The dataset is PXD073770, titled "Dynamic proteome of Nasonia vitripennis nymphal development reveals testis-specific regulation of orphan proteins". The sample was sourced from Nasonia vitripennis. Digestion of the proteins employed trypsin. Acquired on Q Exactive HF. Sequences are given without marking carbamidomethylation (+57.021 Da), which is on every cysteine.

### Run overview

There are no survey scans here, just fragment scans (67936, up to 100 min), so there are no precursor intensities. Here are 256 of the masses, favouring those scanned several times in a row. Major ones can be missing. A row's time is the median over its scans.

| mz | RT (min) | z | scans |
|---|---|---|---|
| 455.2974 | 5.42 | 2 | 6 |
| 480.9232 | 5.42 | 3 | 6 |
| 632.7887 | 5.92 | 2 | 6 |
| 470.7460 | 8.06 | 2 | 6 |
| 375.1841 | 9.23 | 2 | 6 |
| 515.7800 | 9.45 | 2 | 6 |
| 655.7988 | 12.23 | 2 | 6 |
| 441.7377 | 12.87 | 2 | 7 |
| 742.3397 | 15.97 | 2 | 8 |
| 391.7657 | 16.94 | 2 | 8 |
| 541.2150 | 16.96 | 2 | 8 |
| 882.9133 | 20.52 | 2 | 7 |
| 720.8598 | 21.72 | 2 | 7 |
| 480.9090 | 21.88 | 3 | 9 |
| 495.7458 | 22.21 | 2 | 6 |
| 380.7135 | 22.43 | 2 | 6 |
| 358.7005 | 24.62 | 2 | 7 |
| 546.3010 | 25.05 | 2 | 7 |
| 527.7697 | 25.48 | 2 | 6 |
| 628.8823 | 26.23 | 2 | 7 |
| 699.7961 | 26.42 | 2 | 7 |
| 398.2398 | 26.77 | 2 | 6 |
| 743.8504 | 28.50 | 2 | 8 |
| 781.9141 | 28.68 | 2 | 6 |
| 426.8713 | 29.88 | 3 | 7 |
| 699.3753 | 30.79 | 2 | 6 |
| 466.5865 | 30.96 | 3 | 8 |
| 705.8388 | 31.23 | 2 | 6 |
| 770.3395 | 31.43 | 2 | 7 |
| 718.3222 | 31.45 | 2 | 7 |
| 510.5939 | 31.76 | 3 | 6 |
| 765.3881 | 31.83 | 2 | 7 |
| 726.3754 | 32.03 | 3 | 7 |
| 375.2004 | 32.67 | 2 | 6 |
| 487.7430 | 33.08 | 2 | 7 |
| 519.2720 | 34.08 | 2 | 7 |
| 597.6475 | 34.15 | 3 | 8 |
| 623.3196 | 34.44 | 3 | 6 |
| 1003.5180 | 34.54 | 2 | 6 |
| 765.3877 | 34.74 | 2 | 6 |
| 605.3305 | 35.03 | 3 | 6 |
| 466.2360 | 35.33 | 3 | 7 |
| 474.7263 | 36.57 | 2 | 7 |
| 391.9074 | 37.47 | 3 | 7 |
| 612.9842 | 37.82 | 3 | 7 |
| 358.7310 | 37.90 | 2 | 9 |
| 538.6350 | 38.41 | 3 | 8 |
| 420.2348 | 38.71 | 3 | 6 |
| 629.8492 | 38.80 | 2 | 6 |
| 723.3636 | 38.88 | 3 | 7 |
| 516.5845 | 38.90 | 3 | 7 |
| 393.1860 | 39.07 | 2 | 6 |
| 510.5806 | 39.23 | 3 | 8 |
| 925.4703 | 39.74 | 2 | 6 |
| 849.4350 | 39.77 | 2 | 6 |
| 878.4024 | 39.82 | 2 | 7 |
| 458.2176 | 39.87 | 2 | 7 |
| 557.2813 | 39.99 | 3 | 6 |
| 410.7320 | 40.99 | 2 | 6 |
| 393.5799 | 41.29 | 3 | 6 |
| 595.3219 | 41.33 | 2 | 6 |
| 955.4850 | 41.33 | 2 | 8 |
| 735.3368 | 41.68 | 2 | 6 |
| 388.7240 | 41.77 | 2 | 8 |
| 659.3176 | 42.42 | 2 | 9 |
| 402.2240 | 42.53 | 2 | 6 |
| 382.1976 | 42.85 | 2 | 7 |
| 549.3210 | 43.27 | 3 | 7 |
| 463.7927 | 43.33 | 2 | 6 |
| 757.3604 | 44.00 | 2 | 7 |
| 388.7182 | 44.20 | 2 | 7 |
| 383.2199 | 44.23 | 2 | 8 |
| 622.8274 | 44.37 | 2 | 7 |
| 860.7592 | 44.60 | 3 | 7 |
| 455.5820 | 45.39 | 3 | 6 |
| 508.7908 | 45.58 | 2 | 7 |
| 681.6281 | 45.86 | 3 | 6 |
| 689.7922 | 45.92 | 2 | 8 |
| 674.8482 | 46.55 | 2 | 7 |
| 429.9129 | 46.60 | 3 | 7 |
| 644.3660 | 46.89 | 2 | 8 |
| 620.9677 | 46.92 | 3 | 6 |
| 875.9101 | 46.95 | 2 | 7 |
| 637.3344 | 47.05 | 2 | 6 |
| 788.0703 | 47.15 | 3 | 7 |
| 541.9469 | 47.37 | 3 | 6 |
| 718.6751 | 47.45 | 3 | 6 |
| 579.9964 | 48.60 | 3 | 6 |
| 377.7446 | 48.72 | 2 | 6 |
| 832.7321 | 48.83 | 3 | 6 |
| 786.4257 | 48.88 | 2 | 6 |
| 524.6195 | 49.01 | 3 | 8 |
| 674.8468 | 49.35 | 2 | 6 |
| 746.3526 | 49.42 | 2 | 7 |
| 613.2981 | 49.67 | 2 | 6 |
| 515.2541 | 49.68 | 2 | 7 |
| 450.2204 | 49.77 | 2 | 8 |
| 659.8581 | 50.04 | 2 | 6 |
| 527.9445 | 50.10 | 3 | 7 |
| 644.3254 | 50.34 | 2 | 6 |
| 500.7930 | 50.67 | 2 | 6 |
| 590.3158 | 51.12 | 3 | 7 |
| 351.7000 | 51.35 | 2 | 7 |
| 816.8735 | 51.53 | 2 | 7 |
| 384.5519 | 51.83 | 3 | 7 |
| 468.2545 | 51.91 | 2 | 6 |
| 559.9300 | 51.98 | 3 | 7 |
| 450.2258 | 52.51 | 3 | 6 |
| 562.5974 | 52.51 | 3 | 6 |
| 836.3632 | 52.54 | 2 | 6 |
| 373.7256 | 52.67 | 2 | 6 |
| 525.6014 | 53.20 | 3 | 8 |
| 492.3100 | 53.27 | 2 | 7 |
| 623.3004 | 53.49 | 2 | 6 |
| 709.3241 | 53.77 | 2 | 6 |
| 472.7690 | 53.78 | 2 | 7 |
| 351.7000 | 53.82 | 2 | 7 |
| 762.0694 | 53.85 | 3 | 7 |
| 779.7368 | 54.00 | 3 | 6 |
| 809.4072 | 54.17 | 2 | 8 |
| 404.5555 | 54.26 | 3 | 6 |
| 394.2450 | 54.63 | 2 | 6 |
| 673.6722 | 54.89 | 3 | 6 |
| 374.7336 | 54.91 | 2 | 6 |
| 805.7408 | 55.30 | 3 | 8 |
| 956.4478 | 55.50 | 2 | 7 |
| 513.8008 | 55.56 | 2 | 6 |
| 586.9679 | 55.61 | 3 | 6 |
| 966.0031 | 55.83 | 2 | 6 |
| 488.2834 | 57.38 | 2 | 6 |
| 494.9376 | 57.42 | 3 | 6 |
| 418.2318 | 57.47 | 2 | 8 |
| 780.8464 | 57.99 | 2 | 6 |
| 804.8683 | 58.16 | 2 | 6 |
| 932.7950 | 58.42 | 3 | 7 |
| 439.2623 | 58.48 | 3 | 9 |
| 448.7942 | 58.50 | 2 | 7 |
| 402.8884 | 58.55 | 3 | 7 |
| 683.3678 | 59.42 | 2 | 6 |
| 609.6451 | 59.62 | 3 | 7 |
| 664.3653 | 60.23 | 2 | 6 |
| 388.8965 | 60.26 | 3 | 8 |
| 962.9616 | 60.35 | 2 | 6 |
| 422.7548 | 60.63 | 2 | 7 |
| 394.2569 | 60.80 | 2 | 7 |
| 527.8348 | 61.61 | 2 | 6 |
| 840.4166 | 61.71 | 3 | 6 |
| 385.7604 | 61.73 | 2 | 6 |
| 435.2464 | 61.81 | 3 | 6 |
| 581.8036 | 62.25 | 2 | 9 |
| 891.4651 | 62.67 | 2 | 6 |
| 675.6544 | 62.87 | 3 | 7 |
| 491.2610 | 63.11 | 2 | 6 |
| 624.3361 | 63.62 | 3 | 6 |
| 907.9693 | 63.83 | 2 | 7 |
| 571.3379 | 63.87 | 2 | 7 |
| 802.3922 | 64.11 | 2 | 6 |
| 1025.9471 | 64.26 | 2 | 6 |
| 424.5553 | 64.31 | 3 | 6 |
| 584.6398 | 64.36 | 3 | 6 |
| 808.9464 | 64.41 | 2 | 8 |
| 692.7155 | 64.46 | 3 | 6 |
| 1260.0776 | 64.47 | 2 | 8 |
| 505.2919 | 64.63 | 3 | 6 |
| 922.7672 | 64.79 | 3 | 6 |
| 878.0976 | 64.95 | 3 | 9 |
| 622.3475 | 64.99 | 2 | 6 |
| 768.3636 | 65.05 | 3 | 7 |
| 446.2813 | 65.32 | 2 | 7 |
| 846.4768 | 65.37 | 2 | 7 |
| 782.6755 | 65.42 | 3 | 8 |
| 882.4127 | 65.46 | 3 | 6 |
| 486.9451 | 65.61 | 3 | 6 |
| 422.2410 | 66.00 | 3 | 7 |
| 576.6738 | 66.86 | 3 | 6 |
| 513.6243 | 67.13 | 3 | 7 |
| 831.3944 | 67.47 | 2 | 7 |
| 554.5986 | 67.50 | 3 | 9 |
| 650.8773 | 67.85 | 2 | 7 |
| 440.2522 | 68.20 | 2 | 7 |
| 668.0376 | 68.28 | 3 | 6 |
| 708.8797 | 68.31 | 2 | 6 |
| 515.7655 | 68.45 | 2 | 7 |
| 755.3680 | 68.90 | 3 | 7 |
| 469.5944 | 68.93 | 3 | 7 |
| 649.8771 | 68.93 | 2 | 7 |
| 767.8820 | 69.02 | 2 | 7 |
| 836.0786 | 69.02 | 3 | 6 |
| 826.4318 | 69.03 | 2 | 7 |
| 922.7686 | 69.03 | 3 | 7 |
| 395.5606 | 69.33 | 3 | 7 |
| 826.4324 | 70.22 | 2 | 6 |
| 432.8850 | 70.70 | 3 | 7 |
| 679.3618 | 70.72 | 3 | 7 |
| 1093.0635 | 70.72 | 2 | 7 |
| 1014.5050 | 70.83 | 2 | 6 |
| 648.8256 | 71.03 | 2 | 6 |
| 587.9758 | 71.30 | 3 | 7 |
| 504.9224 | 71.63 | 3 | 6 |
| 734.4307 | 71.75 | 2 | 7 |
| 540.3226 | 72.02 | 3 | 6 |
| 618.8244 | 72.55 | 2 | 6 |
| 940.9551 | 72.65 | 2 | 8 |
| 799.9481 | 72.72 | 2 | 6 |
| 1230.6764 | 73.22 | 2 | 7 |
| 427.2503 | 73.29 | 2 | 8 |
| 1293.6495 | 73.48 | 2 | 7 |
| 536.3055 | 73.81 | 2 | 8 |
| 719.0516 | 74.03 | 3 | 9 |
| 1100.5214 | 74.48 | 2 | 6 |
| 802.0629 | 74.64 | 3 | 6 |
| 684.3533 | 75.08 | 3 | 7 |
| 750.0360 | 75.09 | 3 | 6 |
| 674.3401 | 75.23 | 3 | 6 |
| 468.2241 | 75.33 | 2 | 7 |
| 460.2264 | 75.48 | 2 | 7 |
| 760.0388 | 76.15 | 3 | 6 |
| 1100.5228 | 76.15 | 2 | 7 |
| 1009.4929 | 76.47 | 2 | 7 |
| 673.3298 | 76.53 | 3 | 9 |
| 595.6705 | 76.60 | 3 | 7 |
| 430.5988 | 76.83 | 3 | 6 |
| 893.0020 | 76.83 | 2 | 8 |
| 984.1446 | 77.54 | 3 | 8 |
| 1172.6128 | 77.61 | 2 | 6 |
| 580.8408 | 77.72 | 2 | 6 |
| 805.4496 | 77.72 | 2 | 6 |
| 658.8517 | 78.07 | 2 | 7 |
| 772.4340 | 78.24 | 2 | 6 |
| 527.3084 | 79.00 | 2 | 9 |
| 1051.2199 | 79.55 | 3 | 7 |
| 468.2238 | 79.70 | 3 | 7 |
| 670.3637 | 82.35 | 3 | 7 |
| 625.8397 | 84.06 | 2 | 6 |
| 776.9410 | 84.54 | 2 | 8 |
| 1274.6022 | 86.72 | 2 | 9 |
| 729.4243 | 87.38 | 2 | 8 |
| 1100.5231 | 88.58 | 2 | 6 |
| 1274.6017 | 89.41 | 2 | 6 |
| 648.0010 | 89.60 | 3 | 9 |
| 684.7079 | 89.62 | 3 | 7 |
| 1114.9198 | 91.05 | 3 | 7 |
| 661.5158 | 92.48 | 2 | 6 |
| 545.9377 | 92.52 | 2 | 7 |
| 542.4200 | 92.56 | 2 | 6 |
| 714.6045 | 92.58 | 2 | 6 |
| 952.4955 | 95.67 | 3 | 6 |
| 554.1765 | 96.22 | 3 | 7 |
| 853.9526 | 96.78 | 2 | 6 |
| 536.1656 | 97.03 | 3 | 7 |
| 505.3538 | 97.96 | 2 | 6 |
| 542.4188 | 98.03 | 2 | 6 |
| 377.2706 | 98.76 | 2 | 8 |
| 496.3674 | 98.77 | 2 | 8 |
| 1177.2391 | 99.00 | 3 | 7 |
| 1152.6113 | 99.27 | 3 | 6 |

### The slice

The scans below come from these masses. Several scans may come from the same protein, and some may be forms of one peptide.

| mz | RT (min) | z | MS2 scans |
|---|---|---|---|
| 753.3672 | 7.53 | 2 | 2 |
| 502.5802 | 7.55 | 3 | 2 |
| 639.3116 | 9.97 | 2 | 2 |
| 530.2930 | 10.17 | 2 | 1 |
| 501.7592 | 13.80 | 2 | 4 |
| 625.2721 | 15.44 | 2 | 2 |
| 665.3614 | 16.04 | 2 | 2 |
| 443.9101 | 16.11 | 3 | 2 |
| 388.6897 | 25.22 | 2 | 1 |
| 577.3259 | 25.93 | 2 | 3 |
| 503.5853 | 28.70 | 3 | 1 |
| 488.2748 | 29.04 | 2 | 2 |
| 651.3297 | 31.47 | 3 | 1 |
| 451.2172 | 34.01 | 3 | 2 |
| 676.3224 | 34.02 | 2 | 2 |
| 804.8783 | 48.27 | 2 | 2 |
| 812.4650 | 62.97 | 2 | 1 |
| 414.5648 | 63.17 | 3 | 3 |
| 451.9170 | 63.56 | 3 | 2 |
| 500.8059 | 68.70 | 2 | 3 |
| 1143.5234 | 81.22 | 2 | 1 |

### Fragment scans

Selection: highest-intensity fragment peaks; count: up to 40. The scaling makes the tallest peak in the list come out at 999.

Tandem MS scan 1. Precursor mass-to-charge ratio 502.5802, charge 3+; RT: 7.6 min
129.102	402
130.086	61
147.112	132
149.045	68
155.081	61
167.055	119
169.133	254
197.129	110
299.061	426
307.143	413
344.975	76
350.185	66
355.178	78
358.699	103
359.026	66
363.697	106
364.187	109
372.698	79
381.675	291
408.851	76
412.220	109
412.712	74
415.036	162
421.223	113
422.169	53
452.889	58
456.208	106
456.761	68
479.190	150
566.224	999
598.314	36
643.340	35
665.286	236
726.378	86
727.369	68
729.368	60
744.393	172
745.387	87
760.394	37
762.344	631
Hits:
1) KKEQETPVSGDCK (confidence 99%)
Labelled peaks: 566.22: y5, 762.34: y7, 307.14: y2, 129.10: b2++, 381.68: y7++, 169.13: int(PV-CO), 665.29: y6, 744.39: b6, 479.19: y4, 147.11: y1, 421.22: b7++, 197.13: int(PV), 364.19: b6-NH3++, 412.22: b7-H2O++, 456.21: int(QETP), 726.38: b6-H2O, 372.70: b6++, 412.71: b7-NH3++, 130.09: y1-NH3, 422.17: y3, 643.34: b5

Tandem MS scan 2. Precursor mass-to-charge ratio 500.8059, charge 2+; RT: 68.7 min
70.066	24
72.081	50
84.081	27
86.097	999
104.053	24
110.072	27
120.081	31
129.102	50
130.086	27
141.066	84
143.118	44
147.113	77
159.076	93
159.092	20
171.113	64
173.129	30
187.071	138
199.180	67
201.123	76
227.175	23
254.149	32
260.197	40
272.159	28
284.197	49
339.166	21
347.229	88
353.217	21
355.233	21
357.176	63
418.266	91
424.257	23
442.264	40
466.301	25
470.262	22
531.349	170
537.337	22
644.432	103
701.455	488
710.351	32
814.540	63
Hits:
1) ADIGILASIK (confidence 99%)
Labelled peaks: 86.10: L/I immonium, 701.46: y7, 531.35: y5, 187.07: b2, 644.43: y6, 159.08: a2, 418.27: y4, 347.23: y3, 147.11: y1, 201.12: int(SI), 199.18: int(IL-CO), 171.11: int(IG), 357.18: b4, 814.54: y8, 129.10: y1-H2O, 284.20: int(IGI), 143.12: int(IG-CO), 260.20: y2, 442.26: a5, 173.13: int(SI-CO), 272.16: a3, 84.08: K-NH3 immonium, 130.09: y1-NH3, 227.18: int(IL), 470.26: b5, 355.23: int(GILA), 339.17: b4-H2O

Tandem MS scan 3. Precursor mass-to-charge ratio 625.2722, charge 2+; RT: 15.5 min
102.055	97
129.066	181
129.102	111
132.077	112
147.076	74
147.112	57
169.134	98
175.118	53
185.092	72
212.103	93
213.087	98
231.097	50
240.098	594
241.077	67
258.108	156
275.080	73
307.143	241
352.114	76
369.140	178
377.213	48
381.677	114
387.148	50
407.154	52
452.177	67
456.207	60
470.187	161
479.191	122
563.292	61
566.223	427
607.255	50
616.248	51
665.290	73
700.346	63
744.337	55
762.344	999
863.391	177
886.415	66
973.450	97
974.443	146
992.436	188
Compared with scan 1, this peptide measures about 256.19 Da lighter. Shared peaks include that scan's y1, y2, y4, y5, y6, y7 and y7++. Shifted by that mass: that scan's b5 to 387.15 (b3 here).
Hits:
1) EQETPVSGDCK (confidence 99%)
Labelled peaks: 762.34: y7, 240.10: b2-H2O, 566.22: y5, 307.14: y2, 992.44: y9, 369.14: b3-H2O, 863.39: y8, 470.19: b4-H2O, 258.11: b2, 479.19: y4, 381.68: y7++, 129.10: y1-H2O, 213.09: int(ET-H2O), 102.06: a1, 665.29: y6, 456.21: int(QETP), 147.11: y1, 744.34: y7-H2O, 231.10: int(ET), 387.15: b3

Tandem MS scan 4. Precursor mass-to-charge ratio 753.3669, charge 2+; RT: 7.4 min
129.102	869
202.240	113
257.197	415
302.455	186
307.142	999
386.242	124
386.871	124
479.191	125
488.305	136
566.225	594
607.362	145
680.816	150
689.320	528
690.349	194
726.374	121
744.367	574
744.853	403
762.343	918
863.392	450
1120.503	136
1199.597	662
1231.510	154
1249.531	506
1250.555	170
The same neutral mass as scan 1, at another charge and at about the same time. Shared peaks include that scan's y2, y4, y5 and y7.
Hits:
1) KKEQETPVSGDCK (confidence 99%)
Labelled peaks: 307.14: y2, 762.34: y7, 129.10: y1-H2O, 1199.60: b11, 566.23: y5, 744.37: parent-H2O++, 689.32: y12++, 1249.53: y11, 863.39: y8, 257.20: b2, 744.85: parent-NH3++, 1231.51: y11-H2O, 680.82: y12-NH3++, 1120.50: y10, 479.19: y4, 386.24: b3, 726.37: b6-H2O

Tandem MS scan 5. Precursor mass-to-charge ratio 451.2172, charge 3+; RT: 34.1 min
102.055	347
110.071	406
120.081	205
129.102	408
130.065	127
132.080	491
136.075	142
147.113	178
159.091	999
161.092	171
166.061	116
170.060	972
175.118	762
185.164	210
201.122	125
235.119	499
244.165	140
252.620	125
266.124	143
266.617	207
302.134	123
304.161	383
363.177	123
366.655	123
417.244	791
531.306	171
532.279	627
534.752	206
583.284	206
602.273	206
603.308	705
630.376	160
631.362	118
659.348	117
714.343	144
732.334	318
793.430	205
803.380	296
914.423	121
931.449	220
Hits:
1) WPHQAEADLER (confidence 99%)
Labelled peaks: 159.09: W immonium, 417.24: y3, 175.12: y1, 603.31: y5, 532.28: y4, 235.12: int(PH), 110.07: H immonium, 304.16: y2, 102.06: E immonium, 803.38: y7, 931.45: y8, 266.62: b4-NH3++, 534.75: y9++, 602.27: b5-H2O, 583.28: y10++, 714.34: y6-H2O, 266.12: b2-H2O, 363.18: int(PHQ), 302.13: b5-NH3++, 366.66: b6-NH3++, 914.42: y8-NH3

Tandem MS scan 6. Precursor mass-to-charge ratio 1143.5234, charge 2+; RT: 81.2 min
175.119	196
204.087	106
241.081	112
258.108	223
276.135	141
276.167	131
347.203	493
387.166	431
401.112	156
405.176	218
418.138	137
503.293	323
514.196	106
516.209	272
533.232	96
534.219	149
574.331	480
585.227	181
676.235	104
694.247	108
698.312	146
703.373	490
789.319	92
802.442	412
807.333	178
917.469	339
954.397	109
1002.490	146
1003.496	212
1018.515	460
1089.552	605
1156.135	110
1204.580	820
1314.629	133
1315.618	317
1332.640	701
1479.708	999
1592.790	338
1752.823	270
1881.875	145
Hits:
1) EFQECLFQDATDVEAGVATR (confidence 98%)
Labelled peaks: 1479.71: y14, 1204.58: y12, 1332.64: y13, 1089.55: y11, 347.20: y3, 703.37: y7, 574.33: y6, 1018.52: y10, 387.17: b3-H2O, 802.44: y8, 917.47: y9, 1592.79: y15, 503.29: y5, 1315.62: y13-NH3, 516.21: b4-H2O, 1752.82: y16, 258.11: int(QE), 405.18: b3, 175.12: y1, 807.33: b6, 534.22: b4, 1881.88: y17, 276.14: int(FQ), 418.14: int(QEC), 1314.63: y13-H2O, 276.17: y2, 954.40: b7, 694.25: b5, 676.24: b5-H2O, 789.32: b6-H2O

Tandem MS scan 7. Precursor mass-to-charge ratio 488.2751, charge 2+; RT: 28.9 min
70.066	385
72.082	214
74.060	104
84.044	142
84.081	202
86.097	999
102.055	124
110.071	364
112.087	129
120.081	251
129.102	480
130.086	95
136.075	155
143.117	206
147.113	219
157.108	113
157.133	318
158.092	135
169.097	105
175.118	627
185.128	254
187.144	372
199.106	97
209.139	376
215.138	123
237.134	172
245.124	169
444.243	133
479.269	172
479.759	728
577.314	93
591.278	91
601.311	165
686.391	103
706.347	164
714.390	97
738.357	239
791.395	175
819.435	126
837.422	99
Hits:
1) RLEAMLSR (confidence 99%)
Labelled peaks: 86.10: L/I immonium, 479.76: parent-NH3++, 175.12: y1, 479.27: parent-H2O++, 245.12: y2-NH3, 601.31: b5, 706.35: y6, 84.04: E-H2O immonium, 158.09: y1-NH3, 112.09: R-NH3 immonium, 819.44: y7, 102.06: E immonium, 157.11: y1-H2O, 714.39: b6, 577.31: y5

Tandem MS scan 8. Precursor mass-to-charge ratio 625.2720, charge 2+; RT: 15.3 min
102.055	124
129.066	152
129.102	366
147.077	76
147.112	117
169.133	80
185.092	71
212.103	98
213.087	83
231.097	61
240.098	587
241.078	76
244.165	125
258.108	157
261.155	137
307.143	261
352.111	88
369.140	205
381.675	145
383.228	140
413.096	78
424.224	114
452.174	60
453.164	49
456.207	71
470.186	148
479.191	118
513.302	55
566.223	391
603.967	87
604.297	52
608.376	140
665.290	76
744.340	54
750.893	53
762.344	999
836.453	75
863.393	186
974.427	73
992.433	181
The same precursor as scan 3 and at about the same time. Shared peaks include that scan's y2, y4, y5, y6, y7, y7++, y8 and y9.
Hits:
1) EQETPVSGDCK (confidence 99%)
Labelled peaks: 762.34: y7, 240.10: b2-H2O, 566.22: y5, 129.10: y1-H2O, 307.14: y2, 369.14: b3-H2O, 863.39: y8, 992.43: y9, 258.11: b2, 470.19: b4-H2O, 381.68: y7++, 102.06: a1, 479.19: y4, 147.11: y1, 213.09: int(ET-H2O), 241.08: b2-NH3, 665.29: y6, 974.43: y9-H2O, 456.21: int(QETP), 231.10: int(ET), 744.34: y7-H2O

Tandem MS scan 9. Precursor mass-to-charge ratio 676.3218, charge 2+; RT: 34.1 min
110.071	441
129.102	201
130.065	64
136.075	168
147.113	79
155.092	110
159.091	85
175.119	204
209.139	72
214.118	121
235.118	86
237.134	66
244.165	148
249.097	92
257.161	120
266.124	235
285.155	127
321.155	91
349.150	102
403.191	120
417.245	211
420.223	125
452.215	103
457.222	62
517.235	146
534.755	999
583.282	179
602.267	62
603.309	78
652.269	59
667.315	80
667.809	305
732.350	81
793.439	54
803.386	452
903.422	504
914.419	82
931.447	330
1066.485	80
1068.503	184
The same neutral mass as scan 5, in a different charge state and at about the same time. Shared peaks include scan 5's y1, y3, y5, y7, y8, y9++ and y10++.
Hits:
1) WPHQAEADLER (confidence 99%)
Labelled peaks: 534.76: y9++, 803.39: y7, 110.07: H immonium, 931.45: y8, 667.81: parent-NH3++, 266.12: int(HQ), 417.25: y3, 175.12: y1, 1068.50: y9, 583.28: y10++, 403.19: b3-H2O, 235.12: int(PH), 159.09: W immonium, 914.42: y8-NH3, 732.35: y6, 667.32: parent-H2O++, 603.31: y5, 457.22: y8-H2O++

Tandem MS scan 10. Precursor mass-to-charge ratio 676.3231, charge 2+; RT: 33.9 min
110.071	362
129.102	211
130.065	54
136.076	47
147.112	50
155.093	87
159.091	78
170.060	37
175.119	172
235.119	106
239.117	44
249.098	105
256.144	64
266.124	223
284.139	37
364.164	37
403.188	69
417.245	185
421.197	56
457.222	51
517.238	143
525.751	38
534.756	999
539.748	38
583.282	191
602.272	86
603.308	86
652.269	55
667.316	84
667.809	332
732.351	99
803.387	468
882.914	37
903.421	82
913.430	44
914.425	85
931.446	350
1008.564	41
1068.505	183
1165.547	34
The same neutral mass as scan 5, in a different charge state and at about the same time. The peaks in common include that scan's y1, y3, y5, y7, y8, y9++ and y10++.
Hits:
1) WPHQAEADLER (confidence 99%)
Labelled peaks: 534.76: y9++, 803.39: y7, 110.07: H immonium, 931.45: y8, 667.81: parent-NH3++, 266.12: int(HQ), 583.28: y10++, 417.25: y3, 1068.51: y9, 175.12: y1, 235.12: int(PH), 732.35: y6, 603.31: y5, 914.43: y8-NH3, 667.32: parent-H2O++, 159.09: W immonium, 403.19: b3-H2O, 256.14: a2, 421.20: b3, 457.22: y8-H2O++, 913.43: y8-H2O, 525.75: y9-H2O++, 284.14: b2, 1165.55: y10

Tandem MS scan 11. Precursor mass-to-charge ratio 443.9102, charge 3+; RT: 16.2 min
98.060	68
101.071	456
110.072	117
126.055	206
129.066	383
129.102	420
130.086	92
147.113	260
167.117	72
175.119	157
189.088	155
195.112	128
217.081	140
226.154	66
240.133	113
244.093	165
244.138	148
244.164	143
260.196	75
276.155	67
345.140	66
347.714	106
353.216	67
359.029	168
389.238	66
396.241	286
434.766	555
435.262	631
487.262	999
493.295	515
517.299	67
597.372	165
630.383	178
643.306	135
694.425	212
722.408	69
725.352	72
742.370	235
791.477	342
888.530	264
Hits:
1) GADTPPPPPKQPK (confidence 99%)
Labelled peaks: 493.30: y9++, 101.07: a2, 129.10: y1-H2O, 129.07: b2, 791.48: y7, 396.24: y7++, 888.53: y8, 147.11: y1, 694.43: y6, 597.37: y5, 244.09: b3, 189.09: int(DT-CO), 244.16: y2, 217.08: int(DT), 195.11: int(PP), 347.71: y6++, 130.09: y1-NH3, 167.12: int(PP-CO), 345.14: b4, 226.15: y2-H2O

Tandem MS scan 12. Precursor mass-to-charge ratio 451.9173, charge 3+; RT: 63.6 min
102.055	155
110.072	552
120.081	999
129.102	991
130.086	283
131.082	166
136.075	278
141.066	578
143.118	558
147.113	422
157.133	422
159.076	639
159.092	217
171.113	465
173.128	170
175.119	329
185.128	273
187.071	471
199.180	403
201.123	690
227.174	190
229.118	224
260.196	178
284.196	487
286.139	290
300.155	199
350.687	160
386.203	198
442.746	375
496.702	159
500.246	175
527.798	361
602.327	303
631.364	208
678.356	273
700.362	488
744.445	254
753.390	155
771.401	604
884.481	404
Against scan 2, this peptide measures about 353.13 Da heavier. The peaks in common include that scan's b2. Moved by the same mass: that scan's y1 to 500.25 (y4 here), y3 to 700.36 (y6 here), y4 to 771.40 (y7 here), y5 to 884.48 (y8 here).
Hits:
1) ADIGILASIKDHT (confidence 99%)
Labelled peaks: 159.08: a2, 771.40: y7, 110.07: H immonium, 700.36: y6, 284.20: int(IGI), 187.07: b2, 884.48: y8, 442.75: y8++, 527.80: y10++, 286.14: int(DIG), 300.16: b3, 386.20: y7++, 500.25: y4, 350.69: y6++, 753.39: y7-H2O, 102.06: y1-H2O

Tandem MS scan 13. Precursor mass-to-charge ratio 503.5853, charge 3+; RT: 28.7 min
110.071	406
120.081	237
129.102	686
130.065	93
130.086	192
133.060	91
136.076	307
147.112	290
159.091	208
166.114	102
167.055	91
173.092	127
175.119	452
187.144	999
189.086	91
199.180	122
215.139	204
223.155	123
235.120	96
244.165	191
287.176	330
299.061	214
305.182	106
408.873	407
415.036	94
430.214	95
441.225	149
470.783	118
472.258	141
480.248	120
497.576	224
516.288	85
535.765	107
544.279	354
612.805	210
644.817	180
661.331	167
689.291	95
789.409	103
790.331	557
Hits:
1) WPHQAEADLERR via the M+1 peak (confidence 99%)
Labelled peaks: 175.12: y1, 408.87: y10+++, 110.07: H immonium, 544.28: y9++, 287.18: y4++, 497.58: parent-NH3+++, 612.81: y10++, 159.09: W immonium, 661.33: y11++, 441.23: y11+++, 480.25: y8++, 535.77: y9-NH3++, 166.11: y2++

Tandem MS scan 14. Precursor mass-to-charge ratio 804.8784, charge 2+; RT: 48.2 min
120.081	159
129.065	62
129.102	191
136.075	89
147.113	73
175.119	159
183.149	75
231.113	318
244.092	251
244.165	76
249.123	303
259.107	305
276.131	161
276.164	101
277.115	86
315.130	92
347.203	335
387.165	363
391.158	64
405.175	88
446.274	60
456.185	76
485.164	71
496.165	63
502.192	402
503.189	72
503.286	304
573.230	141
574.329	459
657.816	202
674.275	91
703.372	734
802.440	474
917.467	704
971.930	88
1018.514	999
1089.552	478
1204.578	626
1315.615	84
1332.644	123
Hits:
1) EFQDATDVEAGVATR (confidence 99%)
Labelled peaks: 1018.51: y10, 703.37: y7, 917.47: y9, 1204.58: y12, 1089.55: y11, 802.44: y8, 574.33: y6, 502.19: b4-H2O, 387.17: b3-H2O, 347.20: y3, 259.11: b2-H2O, 249.12: a2, 244.09: int(QD), 657.82: y13-H2O++, 120.08: F immonium, 175.12: y1, 573.23: b5-H2O, 1332.64: y13, 276.16: y2, 315.13: int(QDA), 674.28: b6-H2O, 405.18: b3, 277.12: b2, 1315.62: y13-NH3, 391.16: int(FQD), 129.07: int(AG), 446.27: y4

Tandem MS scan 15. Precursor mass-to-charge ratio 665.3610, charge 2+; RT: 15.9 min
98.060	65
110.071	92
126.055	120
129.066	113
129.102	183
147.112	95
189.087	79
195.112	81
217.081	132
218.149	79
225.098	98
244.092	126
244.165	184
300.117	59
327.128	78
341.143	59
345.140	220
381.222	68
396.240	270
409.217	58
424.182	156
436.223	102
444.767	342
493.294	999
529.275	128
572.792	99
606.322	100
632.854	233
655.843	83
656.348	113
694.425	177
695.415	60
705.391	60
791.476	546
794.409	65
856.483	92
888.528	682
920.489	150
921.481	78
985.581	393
The same neutral mass as scan 11, in a different charge state and at about the same time. Shared peaks include scan 11's b4, y1, y2, y6, y7, y7++, y8 and y9++.
Hits:
1) GADTPPPPPKQPK (confidence 99%)
Labelled peaks: 493.29: y9++, 888.53: y8, 791.48: y7, 985.58: y9, 444.77: y8++, 396.24: y7++, 345.14: b4, 244.17: y2, 129.10: y1-H2O, 694.43: y6, 424.18: b5-H2O, 217.08: int(DT), 244.09: b3, 656.35: parent-H2O++, 129.07: b2, 147.11: y1, 195.11: int(PP), 189.09: int(DT-CO), 327.13: b4-H2O

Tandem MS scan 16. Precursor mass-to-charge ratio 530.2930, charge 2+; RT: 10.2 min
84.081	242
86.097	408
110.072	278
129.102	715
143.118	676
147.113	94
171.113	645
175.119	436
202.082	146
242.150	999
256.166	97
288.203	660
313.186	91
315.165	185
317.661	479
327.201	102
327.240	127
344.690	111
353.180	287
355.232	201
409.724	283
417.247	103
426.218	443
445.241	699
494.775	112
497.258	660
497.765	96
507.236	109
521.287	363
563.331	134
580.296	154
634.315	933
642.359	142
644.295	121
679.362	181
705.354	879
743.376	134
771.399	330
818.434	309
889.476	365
Hits:
1) AVALAHAGHGR (confidence 99%)
Labelled peaks: 242.15: b3, 634.32: y6, 705.35: y7, 445.24: y9++, 143.12: a2, 497.26: y5, 171.11: b2, 317.66: y6++, 426.22: y4, 175.12: y1, 86.10: L/I immonium, 889.48: y9, 521.29: parent-H2O++, 818.43: y8, 353.18: y7++, 409.72: y8++, 110.07: H immonium, 355.23: b4, 563.33: b6, 327.24: a4, 494.78: y10++, 256.17: int(ALA)

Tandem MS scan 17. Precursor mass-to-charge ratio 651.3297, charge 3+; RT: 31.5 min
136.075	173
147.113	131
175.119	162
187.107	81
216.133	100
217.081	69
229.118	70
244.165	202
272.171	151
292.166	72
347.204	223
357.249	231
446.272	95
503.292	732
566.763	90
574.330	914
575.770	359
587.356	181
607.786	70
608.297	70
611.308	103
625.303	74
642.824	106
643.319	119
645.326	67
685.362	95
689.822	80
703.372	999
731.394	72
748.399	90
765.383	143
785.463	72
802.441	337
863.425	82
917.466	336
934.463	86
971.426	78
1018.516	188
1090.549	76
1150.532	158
Relative to scan 14, the neutral mass is about 343.23 Da heavier. Recurring here: that scan's y1, y3, y4, y6, y7, y8, y9 and y10. Moved by the same mass: that scan's b3 to 748.40 (b6 here).
Hits:
1) SKKEFQDATDVEAGVATR (confidence 99%)
Labelled peaks: 703.37: y7, 574.33: y6, 503.29: y5, 575.77: b10++, 802.44: y8, 917.47: y9, 347.20: y3, 1018.52: y10, 175.12: y1, 1150.53: b10, 216.13: b2, 446.27: y4, 685.36: y7-H2O, 566.76: b10-H2O++, 748.40: b6, 934.46: b8, 863.43: b7, 689.82: b12++, 625.30: b11++, 229.12: int(VE), 217.08: int(TD), 645.33: parent-H2O+++

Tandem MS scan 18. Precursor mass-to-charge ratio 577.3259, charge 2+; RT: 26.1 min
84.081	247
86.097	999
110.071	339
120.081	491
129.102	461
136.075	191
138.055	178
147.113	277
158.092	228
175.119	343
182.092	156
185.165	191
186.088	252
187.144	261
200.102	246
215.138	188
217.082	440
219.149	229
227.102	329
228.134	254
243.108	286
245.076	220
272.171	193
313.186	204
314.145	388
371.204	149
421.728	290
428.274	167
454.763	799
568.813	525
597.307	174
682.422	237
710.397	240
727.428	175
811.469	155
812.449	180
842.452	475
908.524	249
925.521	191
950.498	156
Hits:
1) NAGAILGERPR (confidence 99%)
Labelled peaks: 86.10: L/I immonium, 568.81: parent-NH3++, 314.15: b4, 175.12: y1, 243.11: b3, 186.09: b2, 200.10: int(AGA), 710.40: y6-NH3, 158.09: a2, 313.19: int(AGAI), 272.17: y2, 727.43: y6, 597.31: y5-NH3, 428.27: y3

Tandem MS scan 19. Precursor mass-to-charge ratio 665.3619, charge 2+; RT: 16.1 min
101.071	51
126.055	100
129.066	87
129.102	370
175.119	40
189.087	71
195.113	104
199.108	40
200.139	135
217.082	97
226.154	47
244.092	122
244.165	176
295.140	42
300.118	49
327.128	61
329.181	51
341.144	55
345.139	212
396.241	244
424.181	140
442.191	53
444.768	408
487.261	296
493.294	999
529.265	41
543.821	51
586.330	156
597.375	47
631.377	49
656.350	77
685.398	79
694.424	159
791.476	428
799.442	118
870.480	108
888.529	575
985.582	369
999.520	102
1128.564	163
The same neutral mass as scan 11, in a different charge state and at about the same time. Recurring here: scan 11's b4, y2, y5, y6, y7, y7++, y8 and y9++.
Hits:
1) GADTPPPPPKQPK (confidence 99%)
Labelled peaks: 493.29: y9++, 888.53: y8, 791.48: y7, 444.77: y8++, 129.10: y1-H2O, 985.58: y9, 396.24: y7++, 345.14: b4, 244.17: y2, 694.42: y6, 424.18: b5-H2O, 244.09: b3, 195.11: int(PP), 217.08: int(DT), 129.07: b2, 656.35: parent-H2O++, 189.09: int(DT-CO), 327.13: b4-H2O, 442.19: b5, 543.82: y10++, 101.07: a2, 226.15: y2-H2O, 597.38: y5, 199.11: int(TP)

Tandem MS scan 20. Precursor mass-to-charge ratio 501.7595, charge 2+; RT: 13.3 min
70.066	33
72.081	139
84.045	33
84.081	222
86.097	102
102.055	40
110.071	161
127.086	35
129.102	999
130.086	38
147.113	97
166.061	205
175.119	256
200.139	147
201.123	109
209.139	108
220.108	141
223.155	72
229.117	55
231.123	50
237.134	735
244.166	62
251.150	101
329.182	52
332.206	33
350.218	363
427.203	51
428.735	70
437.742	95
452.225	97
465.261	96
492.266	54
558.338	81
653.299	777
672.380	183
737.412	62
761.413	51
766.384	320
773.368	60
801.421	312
Hits:
1) VHLPEHDR (confidence 99%)
Labelled peaks: 653.30: y5, 237.13: b2, 350.22: b3, 766.38: y6, 175.12: y1, 110.07: H immonium, 72.08: V immonium, 209.14: a2, 86.10: L/I immonium, 251.15: int(HL), 452.23: y7++, 223.16: int(HL-CO), 427.20: y3, 102.06: E immonium, 84.05: E-H2O immonium, 70.07: P immonium, 332.21: b3-H2O
Probably mixed in: AKENGLNVR [z=2] - 200.14: b2, 329.18: b3, 558.34: y5, 672.38: y6, 801.42: y7

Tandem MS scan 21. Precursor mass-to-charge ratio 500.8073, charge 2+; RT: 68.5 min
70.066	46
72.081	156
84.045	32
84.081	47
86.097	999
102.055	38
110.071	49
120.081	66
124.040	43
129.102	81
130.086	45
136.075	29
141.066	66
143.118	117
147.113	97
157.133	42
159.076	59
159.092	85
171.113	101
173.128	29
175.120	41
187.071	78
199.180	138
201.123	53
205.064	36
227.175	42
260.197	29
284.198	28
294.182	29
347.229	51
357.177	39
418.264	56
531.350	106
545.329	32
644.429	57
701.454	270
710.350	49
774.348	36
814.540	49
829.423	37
The same precursor as scan 2 and at about the same time. Recurring here: that scan's y1, y2, y3, y4, y5, y6, y7 and y8.
Hits:
1) ADIGILASIK (confidence 99%)
Labelled peaks: 86.10: L/I immonium, 701.45: y7, 199.18: int(IL-CO), 143.12: int(IG-CO), 531.35: y5, 171.11: int(IG), 147.11: y1, 129.10: y1-H2O, 187.07: b2, 159.08: a2, 644.43: y6, 418.26: y4, 201.12: int(SI), 347.23: y3, 814.54: y8, 84.08: K-NH3 immonium, 130.09: y1-NH3, 227.18: int(IL), 357.18: b4, 260.20: y2, 173.13: int(SI-CO), 284.20: int(IGI)

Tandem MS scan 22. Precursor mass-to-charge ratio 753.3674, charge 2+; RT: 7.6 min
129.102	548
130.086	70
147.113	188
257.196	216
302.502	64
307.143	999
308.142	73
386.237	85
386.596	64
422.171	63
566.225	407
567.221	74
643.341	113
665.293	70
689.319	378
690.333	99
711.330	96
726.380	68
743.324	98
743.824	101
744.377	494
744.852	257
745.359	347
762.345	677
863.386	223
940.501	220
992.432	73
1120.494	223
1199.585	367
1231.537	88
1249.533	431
Same precursor as scan 4 and at about the same time. The peaks in common include scan 4's b11, y2, y5, y7, y8, y10, y11 and y12++.
Hits:
1) KKEQETPVSGDCK (confidence 99%)
Labelled peaks: 307.14: y2, 762.35: y7, 129.10: y1-H2O, 744.38: b6, 1249.53: y11, 566.23: y5, 689.32: y12++, 1199.59: b11, 745.36: parent-NH3++ isotope, 744.85: parent-NH3++, 863.39: y8, 1120.49: y10, 940.50: b8, 257.20: b2, 147.11: y1, 643.34: b5, 1231.54: y11-H2O, 386.24: b3, 992.43: y9, 130.09: y1-NH3, 665.29: y6, 726.38: b6-H2O, 422.17: y3

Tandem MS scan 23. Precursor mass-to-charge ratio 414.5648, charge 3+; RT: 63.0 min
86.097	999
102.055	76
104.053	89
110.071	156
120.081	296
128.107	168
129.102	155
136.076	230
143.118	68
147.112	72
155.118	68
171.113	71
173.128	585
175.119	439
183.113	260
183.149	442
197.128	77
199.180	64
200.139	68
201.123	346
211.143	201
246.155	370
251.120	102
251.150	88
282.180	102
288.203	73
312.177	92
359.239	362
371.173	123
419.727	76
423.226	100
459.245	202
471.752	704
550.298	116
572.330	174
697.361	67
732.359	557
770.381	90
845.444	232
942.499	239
Hits:
1) VTVPLCIFHR (confidence 99%)
Labelled peaks: 86.10: L/I immonium, 471.75: y7++, 173.13: a2, 732.36: y5, 183.15: int(PL-CO), 175.12: y1, 201.12: b2, 120.08: F immonium, 183.11: b2-H2O, 942.50: y7, 845.44: y6, 459.25: y3, 211.14: int(PL), 572.33: y4, 110.07: H immonium, 371.17: int(PLC), 282.18: b3-H2O, 423.23: y6++, 312.18: y2, 197.13: int(VP)

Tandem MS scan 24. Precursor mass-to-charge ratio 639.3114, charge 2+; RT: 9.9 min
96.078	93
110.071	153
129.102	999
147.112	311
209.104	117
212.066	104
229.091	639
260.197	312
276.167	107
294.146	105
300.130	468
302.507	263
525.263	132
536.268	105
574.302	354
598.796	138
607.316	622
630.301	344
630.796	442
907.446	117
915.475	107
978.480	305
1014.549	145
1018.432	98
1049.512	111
Hits:
1) NNAANKEM[Oxidation]ELK (confidence 99%)
Labelled peaks: 129.10: y1-H2O, 229.09: b2, 300.13: b3, 630.80: parent-NH3++, 630.30: parent-H2O++, 260.20: y2, 147.11: y1, 978.48: y8, 525.26: y9++, 907.45: y7, 1049.51: y9, 536.27: y4, 212.07: b2-NH3, 1018.43: b9

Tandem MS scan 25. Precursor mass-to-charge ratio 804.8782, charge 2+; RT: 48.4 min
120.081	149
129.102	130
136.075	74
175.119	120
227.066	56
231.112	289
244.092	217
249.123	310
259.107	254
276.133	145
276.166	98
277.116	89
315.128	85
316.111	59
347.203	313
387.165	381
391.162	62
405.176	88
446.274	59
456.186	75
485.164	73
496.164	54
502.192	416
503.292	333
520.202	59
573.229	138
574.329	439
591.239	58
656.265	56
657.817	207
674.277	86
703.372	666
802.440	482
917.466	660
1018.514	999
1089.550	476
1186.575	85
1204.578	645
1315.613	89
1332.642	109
Same precursor as scan 14 and at about the same time. Shared peaks include scan 14's y6, y7, y8, y9, y10, y11, y12 and y13.
Hits:
1) EFQDATDVEAGVATR (confidence 99%)
Labelled peaks: 1018.51: y10, 703.37: y7, 917.47: y9, 1204.58: y12, 802.44: y8, 1089.55: y11, 574.33: y6, 502.19: b4-H2O, 387.17: b3-H2O, 503.29: y5, 347.20: y3, 249.12: a2, 259.11: b2-H2O, 244.09: int(QD), 657.82: y13-H2O++, 120.08: F immonium, 276.13: int(FQ), 573.23: b5-H2O, 175.12: y1, 1332.64: y13, 276.17: y2, 1315.61: y13-NH3, 277.12: b2, 405.18: b3, 674.28: b6-H2O, 1186.58: y12-H2O, 315.13: int(QDA), 391.16: int(FQD), 520.20: b4, 446.27: y4, 591.24: b5

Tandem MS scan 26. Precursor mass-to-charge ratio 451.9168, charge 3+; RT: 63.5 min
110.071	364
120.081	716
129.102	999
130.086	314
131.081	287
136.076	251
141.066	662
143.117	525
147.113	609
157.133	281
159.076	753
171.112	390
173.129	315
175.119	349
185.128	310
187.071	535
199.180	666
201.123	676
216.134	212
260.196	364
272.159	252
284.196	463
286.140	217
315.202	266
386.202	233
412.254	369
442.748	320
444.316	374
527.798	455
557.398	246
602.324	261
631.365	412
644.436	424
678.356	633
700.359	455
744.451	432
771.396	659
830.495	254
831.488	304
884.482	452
Same precursor as scan 12 and at about the same time. Recurring here: that scan's b2, y6, y7, y7++, y8, y8++ and y10++.
Hits:
1) ADIGILASIKDHT (confidence 90%)
Labelled peaks: 159.08: a2, 771.40: y7, 187.07: b2, 284.20: int(IGI), 700.36: y6, 527.80: y10++, 884.48: y8, 110.07: H immonium, 442.75: y8++, 272.16: a3, 386.20: y7++, 286.14: int(DIG)

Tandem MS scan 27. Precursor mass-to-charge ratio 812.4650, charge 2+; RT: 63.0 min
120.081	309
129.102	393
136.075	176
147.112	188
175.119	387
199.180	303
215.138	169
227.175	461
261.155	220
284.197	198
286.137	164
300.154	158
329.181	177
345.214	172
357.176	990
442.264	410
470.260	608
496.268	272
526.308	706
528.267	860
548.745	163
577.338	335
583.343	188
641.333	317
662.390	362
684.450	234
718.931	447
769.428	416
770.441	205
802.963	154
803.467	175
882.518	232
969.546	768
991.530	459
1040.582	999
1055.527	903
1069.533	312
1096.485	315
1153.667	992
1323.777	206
Hits:
1) ADIGILASIKDHTLR via the M+1 peak (confidence 99%)
Labelled peaks: 1040.58: y9, 1153.67: y10, 357.18: b4, 969.55: y8, 526.31: y4, 470.26: b5, 227.18: int(IL), 718.93: y13++, 769.43: y6, 442.26: a5, 175.12: y1, 662.39: y12++, 577.34: y10++, 641.33: y5, 199.18: int(IL-CO), 882.52: y7, 1323.78: y12, 284.20: int(IGI), 583.34: b6, 329.18: a4, 803.47: parent-H2O++ isotope, 215.14: int(TL), 286.14: int(DIG), 300.15: b3, 802.96: parent-H2O++

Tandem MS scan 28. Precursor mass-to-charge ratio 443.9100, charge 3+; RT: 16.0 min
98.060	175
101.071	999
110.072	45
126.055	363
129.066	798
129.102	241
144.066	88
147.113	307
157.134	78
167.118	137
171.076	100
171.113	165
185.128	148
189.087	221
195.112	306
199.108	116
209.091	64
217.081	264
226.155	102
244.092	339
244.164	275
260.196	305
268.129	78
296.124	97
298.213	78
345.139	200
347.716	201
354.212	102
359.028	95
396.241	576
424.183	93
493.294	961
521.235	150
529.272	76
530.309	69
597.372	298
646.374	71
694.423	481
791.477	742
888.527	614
Same precursor as scan 11 and at about the same time. The peaks in common include scan 11's y2, y5, y6, y6++, y7, y7++, y8 and y9++.
Hits:
1) GADTPPPPPKQPK (confidence 99%)
Labelled peaks: 101.07: a2, 493.29: y9++, 129.07: b2, 791.48: y7, 888.53: y8, 396.24: y7++, 694.42: y6, 244.09: b3, 147.11: y1, 195.11: int(PP), 597.37: y5, 244.16: y2, 217.08: int(DT), 129.10: y1-H2O, 189.09: int(DT-CO), 347.72: y6++, 345.14: b4, 171.11: int(TP-CO), 521.24: b6-H2O, 167.12: int(PP-CO), 199.11: int(TP), 354.21: y3-H2O, 226.16: y2-H2O, 424.18: b5-H2O

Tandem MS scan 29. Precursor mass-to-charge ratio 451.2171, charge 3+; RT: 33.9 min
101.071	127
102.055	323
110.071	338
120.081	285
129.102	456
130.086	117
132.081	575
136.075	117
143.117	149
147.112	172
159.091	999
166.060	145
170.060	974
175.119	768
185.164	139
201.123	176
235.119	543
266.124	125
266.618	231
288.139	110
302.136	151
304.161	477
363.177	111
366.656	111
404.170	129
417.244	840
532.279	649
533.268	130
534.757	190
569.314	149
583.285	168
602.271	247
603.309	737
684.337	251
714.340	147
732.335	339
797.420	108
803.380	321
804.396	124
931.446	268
The same precursor as scan 5 and at about the same time. The peaks in common include that scan's y1, y2, y3, y5, y8, y9++ and y10++.
Hits:
1) WPHQAEADLER (confidence 99%)
Labelled peaks: 159.09: W immonium, 417.24: y3, 175.12: y1, 603.31: y5, 235.12: int(PH), 304.16: y2, 110.07: H immonium, 102.06: E immonium, 931.45: y8, 266.62: b4-NH3++, 534.76: y9++, 583.29: y10++, 302.14: b5-NH3++, 714.34: y6-H2O, 101.07: Q immonium, 266.12: int(HQ), 363.18: int(PHQ), 366.66: b6-NH3++

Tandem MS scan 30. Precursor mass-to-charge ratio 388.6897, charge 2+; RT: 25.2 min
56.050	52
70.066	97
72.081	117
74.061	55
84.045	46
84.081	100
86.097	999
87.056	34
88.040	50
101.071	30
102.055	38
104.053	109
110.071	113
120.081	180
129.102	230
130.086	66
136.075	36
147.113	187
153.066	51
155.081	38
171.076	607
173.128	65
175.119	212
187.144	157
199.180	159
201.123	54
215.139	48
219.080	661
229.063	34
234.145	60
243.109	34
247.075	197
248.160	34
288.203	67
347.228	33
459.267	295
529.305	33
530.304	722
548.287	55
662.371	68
Hits:
1) DMAGNLR (confidence 95%)
Labelled peaks: 86.10: L/I immonium, 530.30: y5, 219.08: a2, 459.27: y4, 175.12: y1, 247.08: b2, 104.05: M immonium, 288.20: y2, 88.04: a1, 243.11: int(AGN), 229.06: b2-H2O, 87.06: N immonium

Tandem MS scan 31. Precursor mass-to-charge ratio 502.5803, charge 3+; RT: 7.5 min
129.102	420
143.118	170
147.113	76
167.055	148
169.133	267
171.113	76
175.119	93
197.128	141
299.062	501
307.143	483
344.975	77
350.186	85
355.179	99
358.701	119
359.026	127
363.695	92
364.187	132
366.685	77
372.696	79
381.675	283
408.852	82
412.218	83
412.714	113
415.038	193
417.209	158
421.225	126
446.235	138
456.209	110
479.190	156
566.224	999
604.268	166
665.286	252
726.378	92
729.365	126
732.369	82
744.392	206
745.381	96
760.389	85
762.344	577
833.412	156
The same neutral mass as scan 4, in a different charge state and at about the same time. Recurring here: that scan's y2, y4, y5 and y7.
Hits:
1) KKEQETPVSGDCK (confidence 99%)
Labelled peaks: 566.22: y5, 762.34: y7, 307.14: y2, 129.10: b2++, 381.68: y7++, 169.13: int(PV-CO), 665.29: y6, 744.39: b6, 479.19: y4, 197.13: int(PV), 364.19: b6-NH3++, 421.23: b7++, 412.71: b7-NH3++, 456.21: int(QETP), 726.38: b6-H2O, 363.70: b6-H2O++, 412.22: b7-H2O++, 372.70: b6++, 147.11: y1

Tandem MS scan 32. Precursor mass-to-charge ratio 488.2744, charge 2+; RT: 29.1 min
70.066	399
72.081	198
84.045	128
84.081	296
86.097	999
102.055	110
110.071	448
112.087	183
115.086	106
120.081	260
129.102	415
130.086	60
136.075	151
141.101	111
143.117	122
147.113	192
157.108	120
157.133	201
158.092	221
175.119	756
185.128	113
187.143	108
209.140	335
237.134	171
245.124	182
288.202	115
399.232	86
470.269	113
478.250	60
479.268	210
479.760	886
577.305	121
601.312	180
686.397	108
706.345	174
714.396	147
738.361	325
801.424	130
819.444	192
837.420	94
The same precursor as scan 7 and at about the same time. Shared peaks include scan 7's b5, b6, y1, y5, y6 and y7.
Hits:
1) RLEAMLSR (confidence 99%)
Labelled peaks: 86.10: L/I immonium, 479.76: parent-NH3++, 175.12: y1, 158.09: y1-NH3, 479.27: parent-H2O++, 819.44: y7, 112.09: R-NH3 immonium, 245.12: y2-NH3, 601.31: b5, 706.35: y6, 714.40: b6, 801.42: b7, 84.05: E-H2O immonium, 577.31: y5, 157.11: y1-H2O, 470.27: b4, 102.06: E immonium, 686.40: a6, 399.23: b3

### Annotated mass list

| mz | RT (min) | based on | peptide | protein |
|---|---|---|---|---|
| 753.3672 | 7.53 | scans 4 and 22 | KKEQETPVSGDCK | Uncharacterized protein (A0A7M7QWB8) |
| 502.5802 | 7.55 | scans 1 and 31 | KKEQETPVSGDCK | Uncharacterized protein (A0A7M7QWB8) |
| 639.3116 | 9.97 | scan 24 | NNAANKEM[Oxidation]ELK | Uncharacterized protein (A0A7M7QWB8) |
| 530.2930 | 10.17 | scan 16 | AVALAHAGHGR | Uncharacterized protein (A0A7M7QWB8) |
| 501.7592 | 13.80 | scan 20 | VHLPEHDR | Uncharacterized protein (A0A7M7QWB8) |
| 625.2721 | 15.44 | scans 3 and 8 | EQETPVSGDCK | Uncharacterized protein (A0A7M7QWB8) |
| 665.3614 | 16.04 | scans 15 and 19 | GADTPPPPPKQPK | Uncharacterized protein (A0A7M7QWB8) |
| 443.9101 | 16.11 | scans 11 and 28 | GADTPPPPPKQPK | Uncharacterized protein (A0A7M7QWB8) |
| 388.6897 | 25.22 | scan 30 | DMAGNLR | Uncharacterized protein (A0A7M7QWB8) |
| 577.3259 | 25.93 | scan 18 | NAGAILGERPR | Uncharacterized protein (A0A7M7QWB8) |
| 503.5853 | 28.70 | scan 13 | WPHQAEADLERR via the M+1 peak | Uncharacterized protein (A0A7M7QWB8) |
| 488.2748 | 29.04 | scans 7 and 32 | RLEAMLSR | Uncharacterized protein (A0A7M7QWB8) |
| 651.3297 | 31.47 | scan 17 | SKKEFQDATDVEAGVATR | Uncharacterized protein (A0A7M7QWB8) |
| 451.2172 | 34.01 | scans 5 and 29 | WPHQAEADLER | Uncharacterized protein (A0A7M7QWB8) |
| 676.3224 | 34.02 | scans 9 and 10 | WPHQAEADLER | Uncharacterized protein (A0A7M7QWB8) |
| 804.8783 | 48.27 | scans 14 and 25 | EFQDATDVEAGVATR | Uncharacterized protein (A0A7M7QWB8) |
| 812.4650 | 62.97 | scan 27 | ADIGILASIKDHTLR via the M+1 peak | Uncharacterized protein (A0A7M7QWB8) |
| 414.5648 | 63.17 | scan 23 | VTVPLCIFHR | Uncharacterized protein (A0A7M7QWB8) |
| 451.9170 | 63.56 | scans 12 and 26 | ADIGILASIKDHT | Uncharacterized protein (A0A7M7QWB8) |
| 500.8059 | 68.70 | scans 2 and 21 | ADIGILASIK | Uncharacterized protein (A0A7M7QWB8) |
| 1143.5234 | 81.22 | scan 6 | EFQECLFQDATDVEAGVATR | a variant or close relative of Uncharacterized protein (A0A7M7QWB8) |

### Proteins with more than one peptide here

- Scans 1, 2, 3, 4, 5, 6, 7, 8, 9, 10, 11, 12, 13, 14, 15, 16, 17, 18, 19, 20, 21, 22, 23, 24, 25, 26, 27, 28, 29, 30, 31 and 32: 18 peptides of Uncharacterized protein (A0A7M7QWB8) or of its close relatives.